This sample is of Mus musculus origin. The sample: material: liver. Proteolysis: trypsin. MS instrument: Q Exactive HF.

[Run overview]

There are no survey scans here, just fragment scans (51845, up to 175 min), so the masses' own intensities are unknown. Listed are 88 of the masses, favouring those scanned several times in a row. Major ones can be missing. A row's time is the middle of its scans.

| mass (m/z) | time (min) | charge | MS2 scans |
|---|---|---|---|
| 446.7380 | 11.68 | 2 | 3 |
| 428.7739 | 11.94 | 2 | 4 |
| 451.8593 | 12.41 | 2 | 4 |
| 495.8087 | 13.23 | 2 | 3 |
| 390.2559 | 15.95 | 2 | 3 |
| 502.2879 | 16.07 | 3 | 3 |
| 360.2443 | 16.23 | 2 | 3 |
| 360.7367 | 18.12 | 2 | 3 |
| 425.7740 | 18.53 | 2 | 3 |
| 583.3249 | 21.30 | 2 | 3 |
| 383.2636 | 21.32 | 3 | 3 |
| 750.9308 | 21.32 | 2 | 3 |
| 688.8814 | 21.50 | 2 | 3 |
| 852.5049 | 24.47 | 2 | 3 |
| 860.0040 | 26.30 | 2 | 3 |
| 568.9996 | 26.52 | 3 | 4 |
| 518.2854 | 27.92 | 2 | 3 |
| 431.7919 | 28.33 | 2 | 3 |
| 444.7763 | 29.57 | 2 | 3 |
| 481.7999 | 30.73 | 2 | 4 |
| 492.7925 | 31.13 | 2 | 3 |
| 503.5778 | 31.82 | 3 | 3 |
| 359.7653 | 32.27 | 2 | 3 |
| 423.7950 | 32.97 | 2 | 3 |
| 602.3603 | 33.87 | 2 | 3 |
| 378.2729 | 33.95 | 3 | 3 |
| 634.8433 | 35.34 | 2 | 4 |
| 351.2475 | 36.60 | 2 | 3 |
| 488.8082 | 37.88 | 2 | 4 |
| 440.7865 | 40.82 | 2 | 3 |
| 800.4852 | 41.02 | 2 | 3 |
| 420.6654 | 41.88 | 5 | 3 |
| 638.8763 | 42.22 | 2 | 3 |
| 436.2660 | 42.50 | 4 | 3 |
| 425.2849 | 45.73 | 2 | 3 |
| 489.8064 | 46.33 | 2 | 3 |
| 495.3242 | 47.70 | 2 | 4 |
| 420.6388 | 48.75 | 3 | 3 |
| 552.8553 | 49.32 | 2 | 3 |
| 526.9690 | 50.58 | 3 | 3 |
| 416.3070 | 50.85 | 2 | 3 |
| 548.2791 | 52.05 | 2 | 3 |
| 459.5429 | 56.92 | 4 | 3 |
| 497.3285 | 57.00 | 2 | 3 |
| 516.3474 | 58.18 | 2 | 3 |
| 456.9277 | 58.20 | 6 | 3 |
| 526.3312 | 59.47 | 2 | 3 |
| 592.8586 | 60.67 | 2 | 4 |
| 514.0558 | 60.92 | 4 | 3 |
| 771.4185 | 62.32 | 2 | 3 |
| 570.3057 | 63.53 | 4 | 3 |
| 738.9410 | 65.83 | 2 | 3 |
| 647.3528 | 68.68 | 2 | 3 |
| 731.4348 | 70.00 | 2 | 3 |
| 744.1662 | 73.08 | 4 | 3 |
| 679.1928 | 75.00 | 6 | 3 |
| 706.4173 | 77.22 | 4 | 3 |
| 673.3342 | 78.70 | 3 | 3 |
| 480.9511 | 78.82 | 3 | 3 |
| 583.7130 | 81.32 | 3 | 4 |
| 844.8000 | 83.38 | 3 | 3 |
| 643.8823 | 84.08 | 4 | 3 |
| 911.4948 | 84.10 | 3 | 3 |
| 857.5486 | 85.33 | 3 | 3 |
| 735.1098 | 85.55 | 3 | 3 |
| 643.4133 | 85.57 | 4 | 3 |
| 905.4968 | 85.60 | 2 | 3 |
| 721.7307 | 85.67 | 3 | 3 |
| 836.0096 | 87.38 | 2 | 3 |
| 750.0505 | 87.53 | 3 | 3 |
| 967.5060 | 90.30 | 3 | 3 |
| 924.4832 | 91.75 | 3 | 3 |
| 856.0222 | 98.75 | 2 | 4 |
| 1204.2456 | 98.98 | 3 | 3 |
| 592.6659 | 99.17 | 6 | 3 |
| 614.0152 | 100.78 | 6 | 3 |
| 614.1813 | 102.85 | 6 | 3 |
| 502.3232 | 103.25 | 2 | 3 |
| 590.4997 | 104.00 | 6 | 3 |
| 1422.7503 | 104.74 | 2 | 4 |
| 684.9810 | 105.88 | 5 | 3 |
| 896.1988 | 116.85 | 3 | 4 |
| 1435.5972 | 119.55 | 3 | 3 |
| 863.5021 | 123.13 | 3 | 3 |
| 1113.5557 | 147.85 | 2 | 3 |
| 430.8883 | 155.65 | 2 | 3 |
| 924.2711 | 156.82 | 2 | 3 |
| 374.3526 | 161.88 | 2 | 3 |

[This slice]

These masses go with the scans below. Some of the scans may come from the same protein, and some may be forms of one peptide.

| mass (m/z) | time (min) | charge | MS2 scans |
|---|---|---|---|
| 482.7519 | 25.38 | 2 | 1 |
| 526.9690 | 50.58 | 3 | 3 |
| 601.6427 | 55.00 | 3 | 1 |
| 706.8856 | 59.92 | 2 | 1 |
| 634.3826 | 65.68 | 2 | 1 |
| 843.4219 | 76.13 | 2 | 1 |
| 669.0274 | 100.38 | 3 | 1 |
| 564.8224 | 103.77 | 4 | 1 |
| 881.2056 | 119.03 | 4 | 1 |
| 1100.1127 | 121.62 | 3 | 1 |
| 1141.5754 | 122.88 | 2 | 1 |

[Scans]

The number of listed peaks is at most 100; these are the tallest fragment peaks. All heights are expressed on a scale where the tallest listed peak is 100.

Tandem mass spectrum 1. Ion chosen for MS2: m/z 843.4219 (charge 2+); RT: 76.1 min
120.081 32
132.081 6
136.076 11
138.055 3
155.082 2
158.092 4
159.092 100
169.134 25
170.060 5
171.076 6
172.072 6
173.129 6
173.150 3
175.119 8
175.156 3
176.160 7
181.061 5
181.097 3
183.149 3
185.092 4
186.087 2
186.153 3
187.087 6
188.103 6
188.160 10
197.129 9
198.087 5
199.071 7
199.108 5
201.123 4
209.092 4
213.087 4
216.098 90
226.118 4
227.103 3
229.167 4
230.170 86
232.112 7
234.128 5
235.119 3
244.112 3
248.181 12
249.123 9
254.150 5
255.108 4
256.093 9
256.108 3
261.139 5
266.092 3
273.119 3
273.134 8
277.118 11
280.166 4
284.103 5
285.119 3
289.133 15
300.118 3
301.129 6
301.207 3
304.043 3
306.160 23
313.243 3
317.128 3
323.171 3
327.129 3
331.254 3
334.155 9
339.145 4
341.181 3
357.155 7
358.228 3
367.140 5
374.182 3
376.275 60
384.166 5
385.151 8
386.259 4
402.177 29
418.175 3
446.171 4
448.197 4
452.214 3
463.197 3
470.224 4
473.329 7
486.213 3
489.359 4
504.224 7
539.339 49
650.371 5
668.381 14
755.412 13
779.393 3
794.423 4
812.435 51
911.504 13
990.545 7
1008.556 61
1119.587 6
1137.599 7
Best match: TNWFEPVGSEYK(+229.16)
Posterior probability: 99%
Could also be: none
Peak labels: 376.275 (y1), 539.339 (y2), 668.381 (y3), 755.412 (y4), 812.435 (y5), 911.504 (y6), 1008.556 (y7), 1137.599 (y8), 216.098 (b2), 402.177 (b3), 650.371 (y3-H2O), 794.423 (y5-H2O), 990.545 (y7-H2O), 1119.587 (y8-H2O), 198.087 (b2-H2O), 199.071 (b2-NH3), 384.166 (b3-H2O), 385.151 (b3-NH3), 188.103 (a2), 374.182 (a3), 169.134 (int PV-CO), 197.129 (int PV), 199.108 (int EP-CO), 209.092 (int EP-H2O), 227.103 (int EP), 249.123 (int FE-CO), 254.150 (int PVG), 273.134 (int NW-CO), 277.118 (int FE), 301.129 (int NW), 306.160 (int WF-CO), 334.155 (int WF), 341.181 (int PVGS), 448.197 (int NWF), 463.197 (int WFE), 470.224 (int PVGSE), 120.081 (Imm-F), 136.076 (Imm-Y), 159.092 (Imm-W), 230.170 (whole tag)

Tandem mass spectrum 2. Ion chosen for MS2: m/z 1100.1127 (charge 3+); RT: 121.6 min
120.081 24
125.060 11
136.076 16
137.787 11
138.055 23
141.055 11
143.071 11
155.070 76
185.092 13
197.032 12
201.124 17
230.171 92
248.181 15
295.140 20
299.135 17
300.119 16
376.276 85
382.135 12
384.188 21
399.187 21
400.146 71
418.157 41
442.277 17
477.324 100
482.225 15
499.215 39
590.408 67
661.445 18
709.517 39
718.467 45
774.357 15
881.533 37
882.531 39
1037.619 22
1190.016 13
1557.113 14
Best match: no peptide assigned

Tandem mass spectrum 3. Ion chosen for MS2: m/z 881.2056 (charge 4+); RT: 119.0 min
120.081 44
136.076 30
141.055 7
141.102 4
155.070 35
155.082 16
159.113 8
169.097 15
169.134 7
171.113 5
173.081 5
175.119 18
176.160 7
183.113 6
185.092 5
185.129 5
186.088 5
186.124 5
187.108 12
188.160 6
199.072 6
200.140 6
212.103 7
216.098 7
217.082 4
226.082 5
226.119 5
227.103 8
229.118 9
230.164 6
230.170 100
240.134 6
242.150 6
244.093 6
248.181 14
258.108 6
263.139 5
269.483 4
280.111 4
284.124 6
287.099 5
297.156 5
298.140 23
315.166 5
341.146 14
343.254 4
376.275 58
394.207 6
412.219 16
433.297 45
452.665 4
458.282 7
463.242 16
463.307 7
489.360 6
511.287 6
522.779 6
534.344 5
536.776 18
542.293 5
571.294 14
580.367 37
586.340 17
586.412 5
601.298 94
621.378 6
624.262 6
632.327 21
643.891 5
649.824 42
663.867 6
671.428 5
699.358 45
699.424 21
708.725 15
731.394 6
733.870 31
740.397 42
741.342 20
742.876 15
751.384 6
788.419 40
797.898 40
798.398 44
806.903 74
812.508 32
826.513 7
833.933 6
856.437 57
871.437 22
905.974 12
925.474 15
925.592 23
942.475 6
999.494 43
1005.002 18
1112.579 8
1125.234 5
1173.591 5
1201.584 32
Best match: (+229.16)-AMAEVGHFEPVSQVVESVANVIGAMC(+57.02)FGK(+229.16)
Posterior probability: 99%
Could also be: none
Peak labels: 376.275 (y1), 433.297 (y2), 580.367 (y3), 740.397 (y4), 871.437 (y5), 942.475 (y6), 999.494 (y7), 1112.579 (y8), 632.327 (b4), 731.394 (b5), 788.419 (b6), 925.474 (b7), 463.242 (b7++), 536.776 (b8++), 1201.584 (b9), 601.298 (b9++), 649.824 (b10++), 699.358 (b11++), 742.876 (b12++), 806.903 (b13++), 856.437 (b14++), 905.974 (b15++), 733.870 (b12-H2O++), 797.898 (b13-H2O++), 1005.002 (b17-H2O++), 1173.591 (a9), 159.113 (int VS-CO), 169.097 (int VS-H2O), 171.113 (int VA), 186.088 (int AN), 187.108 (int VS), 199.072 (int ES-H2O), 216.098 (int SQ), 217.082 (int ES), 227.103 (int EP), 229.118 (int EV), 242.150 (int IGA), 297.156 (int VSQ-H2O), 315.166 (int VSQ), 412.219 (int PVSQ), 511.287 (int PVSQV), 120.081 (Imm-F), 230.170 (whole tag), 798.398 (b13-H2O++ 13C)

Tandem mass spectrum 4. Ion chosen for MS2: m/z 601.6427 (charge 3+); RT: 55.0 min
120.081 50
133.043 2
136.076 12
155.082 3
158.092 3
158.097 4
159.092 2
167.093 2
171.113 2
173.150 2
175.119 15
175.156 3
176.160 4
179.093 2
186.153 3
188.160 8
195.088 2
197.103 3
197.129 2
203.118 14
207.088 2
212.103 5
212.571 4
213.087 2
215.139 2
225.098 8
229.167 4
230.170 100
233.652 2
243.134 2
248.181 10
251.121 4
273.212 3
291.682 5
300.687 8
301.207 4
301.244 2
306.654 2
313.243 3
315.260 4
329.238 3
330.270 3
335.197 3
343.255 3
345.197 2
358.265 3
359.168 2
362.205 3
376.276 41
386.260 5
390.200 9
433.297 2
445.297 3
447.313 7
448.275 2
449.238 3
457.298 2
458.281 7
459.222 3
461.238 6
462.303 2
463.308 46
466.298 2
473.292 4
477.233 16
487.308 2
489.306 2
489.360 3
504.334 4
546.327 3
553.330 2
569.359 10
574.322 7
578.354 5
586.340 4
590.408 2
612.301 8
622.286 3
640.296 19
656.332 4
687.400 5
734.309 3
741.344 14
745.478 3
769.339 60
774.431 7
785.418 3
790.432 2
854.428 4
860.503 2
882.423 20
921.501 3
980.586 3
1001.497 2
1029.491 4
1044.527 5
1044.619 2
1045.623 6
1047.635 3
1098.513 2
Best match: (+229.16)-C(+57.02)SYELFSSHSK(+229.16)
Posterior probability: 99%
Could also be: none
Peak labels: 376.276 (y1), 463.308 (y2), 300.687 (y3++), 687.400 (y4), 774.431 (y5), 921.501 (y6), 390.200 (b1), 477.233 (b2), 640.296 (b3), 769.339 (b4), 882.423 (b5), 1029.491 (b6), 358.265 (y1-H2O), 445.297 (y2-H2O), 291.682 (y3-H2O++), 335.197 (y4-H2O++), 459.222 (b2-H2O), 622.286 (b3-H2O), 1098.513 (b7-H2O), 362.205 (a1), 449.238 (a2), 612.301 (a3), 741.344 (a4), 854.428 (a5), 1001.497 (a6), 197.103 (int SH-CO), 207.088 (int SH-H2O), 215.139 (int EL-CO), 225.098 (int SH), 243.134 (int EL), 120.081 (Imm-F), 133.043 (Imm-C(cam)), 136.076 (Imm-Y), 230.170 (whole tag)

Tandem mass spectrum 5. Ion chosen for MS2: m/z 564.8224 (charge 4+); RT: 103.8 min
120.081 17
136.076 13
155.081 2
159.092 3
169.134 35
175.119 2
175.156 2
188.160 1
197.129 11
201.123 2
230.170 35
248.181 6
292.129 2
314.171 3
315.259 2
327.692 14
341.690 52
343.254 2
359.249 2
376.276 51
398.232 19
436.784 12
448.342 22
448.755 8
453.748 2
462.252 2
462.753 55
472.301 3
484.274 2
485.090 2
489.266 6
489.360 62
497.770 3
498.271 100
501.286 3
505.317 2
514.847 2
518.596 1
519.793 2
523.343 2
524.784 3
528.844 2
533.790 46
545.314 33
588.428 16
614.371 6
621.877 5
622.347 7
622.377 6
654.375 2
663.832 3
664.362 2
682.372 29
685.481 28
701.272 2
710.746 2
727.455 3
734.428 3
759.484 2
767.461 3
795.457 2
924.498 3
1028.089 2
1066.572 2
Best match: (+229.16)-ISDHLEAAMEMIPVLK(+229.16) isolated at M+1
Posterior probability: 99%
Could also be: none
Peak labels: 376.276 (y1), 489.360 (y2), 588.428 (y3), 685.481 (y4), 343.254 (b1), 545.314 (b3), 682.372 (b4), 341.690 (b4++), 795.457 (b5), 398.232 (b5++), 924.498 (b6), 462.753 (b6++), 498.271 (b7++), 1066.572 (b8), 533.790 (b8++), 663.832 (b10++), 359.249 (y1-NH3), 622.347 (y9-NH3++), 664.362 (b4-H2O), 453.748 (b6-H2O++), 489.266 (b7-H2O++), 524.784 (b8-H2O++), 315.259 (a1), 654.375 (a4), 767.461 (a5), 169.134 (int PV-CO), 197.129 (int PV), 314.171 (int LEA), 230.170 (whole tag)

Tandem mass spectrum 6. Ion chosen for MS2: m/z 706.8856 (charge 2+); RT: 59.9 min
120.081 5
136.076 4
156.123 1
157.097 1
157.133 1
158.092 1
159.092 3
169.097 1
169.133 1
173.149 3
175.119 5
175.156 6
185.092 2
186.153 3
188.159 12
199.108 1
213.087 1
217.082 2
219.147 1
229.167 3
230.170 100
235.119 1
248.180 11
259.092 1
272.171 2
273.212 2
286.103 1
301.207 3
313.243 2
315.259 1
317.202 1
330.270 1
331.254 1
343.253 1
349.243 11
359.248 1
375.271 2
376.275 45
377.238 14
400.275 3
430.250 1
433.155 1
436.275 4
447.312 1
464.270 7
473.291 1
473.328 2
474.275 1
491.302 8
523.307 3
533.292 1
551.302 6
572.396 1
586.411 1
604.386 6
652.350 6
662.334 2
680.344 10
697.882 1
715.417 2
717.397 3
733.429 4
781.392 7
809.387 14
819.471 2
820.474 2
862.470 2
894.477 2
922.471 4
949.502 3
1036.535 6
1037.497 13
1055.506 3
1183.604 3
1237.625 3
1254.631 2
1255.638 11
Best match: (+229.16)-FSSEELDK(+229.16)
Posterior probability: 99%
Could also be: none
Peak labels: 376.275 (y1), 491.302 (y2), 604.386 (y3), 733.429 (y4), 862.470 (y5), 949.502 (y6), 1036.535 (y7), 377.238 (b1), 464.270 (b2), 551.302 (b3), 680.344 (b4), 809.387 (b5), 922.471 (b6), 1037.497 (b7), 359.248 (y1-NH3), 473.291 (y2-H2O), 474.275 (y2-NH3), 715.417 (y4-H2O), 533.292 (b3-H2O), 662.334 (b4-H2O), 349.243 (a1), 436.275 (a2), 523.307 (a3), 652.350 (a4), 781.392 (a5), 894.477 (a6), 697.882 (parent-H2O++), 217.082 (int SE), 259.092 (int EE), 433.155 (int SSEE), 120.081 (Imm-F), 230.170 (whole tag)

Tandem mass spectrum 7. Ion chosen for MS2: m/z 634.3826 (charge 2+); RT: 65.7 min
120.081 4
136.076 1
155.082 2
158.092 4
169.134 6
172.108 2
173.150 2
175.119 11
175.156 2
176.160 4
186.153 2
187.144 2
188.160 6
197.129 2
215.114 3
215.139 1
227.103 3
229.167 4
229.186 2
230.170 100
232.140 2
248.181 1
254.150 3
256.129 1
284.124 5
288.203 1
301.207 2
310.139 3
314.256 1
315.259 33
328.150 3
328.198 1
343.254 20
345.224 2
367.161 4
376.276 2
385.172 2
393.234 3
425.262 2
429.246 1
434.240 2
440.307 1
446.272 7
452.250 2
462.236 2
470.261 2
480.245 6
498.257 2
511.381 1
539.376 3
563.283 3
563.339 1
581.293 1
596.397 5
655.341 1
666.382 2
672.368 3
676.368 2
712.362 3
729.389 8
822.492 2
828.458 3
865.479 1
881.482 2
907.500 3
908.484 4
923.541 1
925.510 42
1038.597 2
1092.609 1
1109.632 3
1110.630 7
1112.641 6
Best match: (+229.16)-IPVGPETLGR
Posterior probability: 99%
Could also be: none
Peak labels: 175.119 (y1), 232.140 (y2), 345.224 (y3), 446.272 (y4), 672.368 (y6), 729.389 (y7), 828.458 (y8), 925.510 (y9), 343.254 (b1), 440.307 (b2), 539.376 (b3), 596.397 (b4), 822.492 (b6), 923.541 (b7), 158.092 (y1-NH3), 215.114 (y2-NH3), 328.198 (y3-NH3), 429.246 (y4-NH3), 655.341 (y6-NH3), 712.362 (y7-NH3), 907.500 (y9-H2O), 908.484 (y9-NH3), 315.259 (a1), 511.381 (a3), 155.082 (int GP), 169.134 (int PV-CO), 187.144 (int TL-CO), 197.129 (int PV), 215.139 (int TL), 227.103 (int PE), 254.150 (int PVG), 284.124 (int GPE), 310.139 (int PET-H2O), 328.150 (int PET), 385.172 (int GPET), 480.245 (int PVGPE), 498.257 (int PETLG), 581.293 (int PVGPET), 230.170 (whole tag)

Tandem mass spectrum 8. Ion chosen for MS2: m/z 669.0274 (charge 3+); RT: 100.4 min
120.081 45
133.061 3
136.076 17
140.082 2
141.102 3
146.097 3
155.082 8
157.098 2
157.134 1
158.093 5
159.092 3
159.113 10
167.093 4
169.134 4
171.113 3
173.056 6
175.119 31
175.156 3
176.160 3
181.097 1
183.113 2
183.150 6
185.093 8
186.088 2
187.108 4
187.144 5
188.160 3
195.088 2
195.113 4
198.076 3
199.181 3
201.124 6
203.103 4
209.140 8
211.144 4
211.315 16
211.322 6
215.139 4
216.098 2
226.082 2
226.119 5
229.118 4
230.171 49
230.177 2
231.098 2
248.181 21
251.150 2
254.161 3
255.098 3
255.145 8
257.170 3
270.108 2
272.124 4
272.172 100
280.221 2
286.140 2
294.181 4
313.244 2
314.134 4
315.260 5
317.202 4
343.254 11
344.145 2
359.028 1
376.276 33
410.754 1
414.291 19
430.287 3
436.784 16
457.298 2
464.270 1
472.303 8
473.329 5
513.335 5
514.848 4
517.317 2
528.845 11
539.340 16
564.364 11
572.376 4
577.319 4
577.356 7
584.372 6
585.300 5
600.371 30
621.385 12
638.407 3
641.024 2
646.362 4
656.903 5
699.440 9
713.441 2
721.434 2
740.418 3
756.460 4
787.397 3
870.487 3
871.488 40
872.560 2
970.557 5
Best match: (+229.16)-LAWVGDVFTTTPTDPR
Posterior probability: 99%
Could also be: none
Peak labels: 175.119 (y1), 272.172 (y2), 585.300 (y5), 787.397 (y7), 343.254 (b1), 414.291 (b2), 600.371 (b3), 699.440 (b4), 756.460 (b5), 871.488 (b6), 970.557 (b7), 158.093 (y1-NH3), 254.161 (y2-H2O), 255.145 (y2-NH3), 315.260 (a1), 572.376 (a3), 157.098 (int VG), 173.056 (int GD), 185.093 (int TT-H2O), 203.103 (int TT), 272.124 (int VGD), 314.134 (int PTD), 120.081 (Imm-F), 159.092 (Imm-W), 230.171 (whole tag)

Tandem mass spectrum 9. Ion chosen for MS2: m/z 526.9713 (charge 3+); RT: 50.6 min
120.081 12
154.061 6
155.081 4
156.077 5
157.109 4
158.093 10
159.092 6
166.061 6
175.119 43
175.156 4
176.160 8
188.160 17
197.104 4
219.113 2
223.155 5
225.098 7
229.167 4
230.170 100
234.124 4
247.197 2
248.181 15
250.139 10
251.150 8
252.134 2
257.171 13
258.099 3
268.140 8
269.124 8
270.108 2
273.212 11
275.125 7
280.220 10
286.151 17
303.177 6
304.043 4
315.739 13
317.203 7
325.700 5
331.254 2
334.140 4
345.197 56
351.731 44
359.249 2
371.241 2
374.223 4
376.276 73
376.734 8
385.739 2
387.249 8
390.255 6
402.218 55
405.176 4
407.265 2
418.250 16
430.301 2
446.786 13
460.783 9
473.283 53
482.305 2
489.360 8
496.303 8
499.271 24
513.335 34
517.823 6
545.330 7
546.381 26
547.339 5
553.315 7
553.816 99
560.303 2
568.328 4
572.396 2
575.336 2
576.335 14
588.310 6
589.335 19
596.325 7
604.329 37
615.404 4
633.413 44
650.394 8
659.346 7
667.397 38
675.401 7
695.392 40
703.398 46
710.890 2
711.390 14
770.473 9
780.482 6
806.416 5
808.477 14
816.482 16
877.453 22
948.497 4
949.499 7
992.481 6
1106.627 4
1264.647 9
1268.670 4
Best match: (+229.16)-K(+229.16)DAFADAVQR
Posterior probability: 99%
Could also be: none
Peak labels: 175.119 (y1), 303.177 (y2), 473.283 (y4), 588.310 (y5), 659.346 (y6), 806.416 (y7), 877.453 (y8), 992.481 (y9), 351.731 (b2++), 387.249 (b3++), 460.783 (b4++), 496.303 (b5++), 1106.627 (b6), 553.816 (b6++), 589.335 (b7++), 157.109 (y1-H2O), 158.093 (y1-NH3), 286.151 (y2-NH3), 334.140 (int DAF), 405.176 (int DAFA), 120.081 (Imm-F), 230.170 (whole tag)
Likely interfering peptide: (+229.16)-STWVILHHK(+229.16)/3 at m/z 526.99, with 376.276 (y1), 418.250 (b2), 513.335 (y2), 604.329 (b3), 650.394 (y3), 703.398 (b4), 816.482 (b5)

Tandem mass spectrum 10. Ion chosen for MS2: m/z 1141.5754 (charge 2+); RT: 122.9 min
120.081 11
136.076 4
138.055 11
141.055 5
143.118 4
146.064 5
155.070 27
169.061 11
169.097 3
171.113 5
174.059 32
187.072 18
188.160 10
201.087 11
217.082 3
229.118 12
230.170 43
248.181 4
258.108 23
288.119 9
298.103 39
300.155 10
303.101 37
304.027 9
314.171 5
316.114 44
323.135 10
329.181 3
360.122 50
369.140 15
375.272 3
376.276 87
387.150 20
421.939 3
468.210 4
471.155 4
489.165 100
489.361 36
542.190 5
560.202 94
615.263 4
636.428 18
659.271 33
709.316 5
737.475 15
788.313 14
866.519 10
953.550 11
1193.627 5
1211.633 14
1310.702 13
Best match: (+42.01)-MEGEAVEAIVEESETFIK(+229.16)
Posterior probability: 90%
Could also be: none
Peak labels: 376.276 (y1), 489.361 (y2), 636.428 (y3), 737.475 (y4), 866.519 (y5), 953.550 (y6), 1211.633 (y8), 1310.702 (y9), 174.059 (b1), 303.101 (b2), 360.122 (b3), 489.165 (b4), 560.202 (b5), 659.271 (b6), 788.313 (b7), 1193.627 (y8-H2O), 471.155 (b4-H2O), 542.190 (b5-H2O), 146.064 (a1), 143.118 (int AV-CO), 169.061 (int EG-H2O), 171.113 (int AV), 187.072 (int EG), 201.087 (int EA), 217.082 (int ES), 229.118 (int VE), 258.108 (int GEA), 298.103 (int EGE-H2O), 300.155 (int EAV), 314.171 (int EAI), 316.114 (int EGE), 387.150 (int EGEA), 120.081 (Imm-F), 230.170 (whole tag)

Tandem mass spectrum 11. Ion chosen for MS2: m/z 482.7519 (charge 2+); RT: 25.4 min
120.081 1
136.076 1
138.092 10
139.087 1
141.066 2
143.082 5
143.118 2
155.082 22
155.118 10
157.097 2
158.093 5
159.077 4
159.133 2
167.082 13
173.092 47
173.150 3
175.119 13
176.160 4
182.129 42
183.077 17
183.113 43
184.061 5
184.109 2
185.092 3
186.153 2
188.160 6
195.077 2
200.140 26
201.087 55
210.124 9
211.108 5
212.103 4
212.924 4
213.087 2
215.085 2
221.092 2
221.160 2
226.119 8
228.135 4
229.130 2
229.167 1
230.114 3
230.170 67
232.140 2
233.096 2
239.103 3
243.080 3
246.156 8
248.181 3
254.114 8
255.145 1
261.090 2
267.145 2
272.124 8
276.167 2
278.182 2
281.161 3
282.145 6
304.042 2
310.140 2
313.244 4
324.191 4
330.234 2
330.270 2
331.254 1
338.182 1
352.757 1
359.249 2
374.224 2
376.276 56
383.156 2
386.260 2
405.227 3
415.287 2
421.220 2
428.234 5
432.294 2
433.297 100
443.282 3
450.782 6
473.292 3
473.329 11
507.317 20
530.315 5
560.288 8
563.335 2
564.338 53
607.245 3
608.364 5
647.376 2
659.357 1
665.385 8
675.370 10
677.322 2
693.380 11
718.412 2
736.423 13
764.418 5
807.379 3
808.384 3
Best match: EAAEMGK(+229.16)
Posterior probability: 98%
Could also be: none
Peak labels: 376.276 (y1), 433.297 (y2), 564.338 (y3), 693.380 (y4), 764.418 (y5), 201.087 (b2), 272.124 (b3), 359.249 (y1-NH3), 415.287 (y2-H2O), 675.370 (y4-H2O), 183.077 (b2-H2O), 254.114 (b3-H2O), 383.156 (b4-H2O), 173.092 (a2), 143.082 (int AA), 233.096 (int EM-CO), 243.080 (int EM-H2O), 261.090 (int EM), 230.170 (whole tag)

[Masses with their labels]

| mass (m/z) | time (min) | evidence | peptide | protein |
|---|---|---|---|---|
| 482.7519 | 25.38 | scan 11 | EAAEMGK(+229.16) | Eef1a1 (or a close relative) |
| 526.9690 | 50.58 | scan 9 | (+229.16)-K(+229.16)DAFADAVQR | Khsrp |
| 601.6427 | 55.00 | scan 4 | (+229.16)-C(+57.02)SYELFSSHSK(+229.16) | Msrb1 |
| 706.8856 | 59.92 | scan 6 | (+229.16)-FSSEELDK(+229.16) | Lrpap1 |
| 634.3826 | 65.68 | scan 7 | (+229.16)-IPVGPETLGR | Atp5f1b |
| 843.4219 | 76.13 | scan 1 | TNWFEPVGSEYK(+229.16) | Dmgdh |
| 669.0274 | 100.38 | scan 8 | (+229.16)-LAWVGDVFTTTPTDPR | Prrc2a |
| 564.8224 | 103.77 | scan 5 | (+229.16)-ISDHLEAAMEMIPVLK(+229.16) isolated at M+1 | Dmgdh |
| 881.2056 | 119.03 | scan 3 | (+229.16)-AMAEVGHFEPVSQVVESVANVIGAMC(+57.02)FGK(+229.16) | Cyp1a2 |
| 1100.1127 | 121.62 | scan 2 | not assigned | - |
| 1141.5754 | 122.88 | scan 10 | (+42.01)-MEGEAVEAIVEESETFIK(+229.16) | Ctcf |

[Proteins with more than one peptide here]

- Scans 1 and 5: 2 peptides of Dimethylglycine dehydrogenase, mitochondrial (Dmgdh, Q9DBT9). These scans cover residues 338-353 and 505-516 of its 869 residues.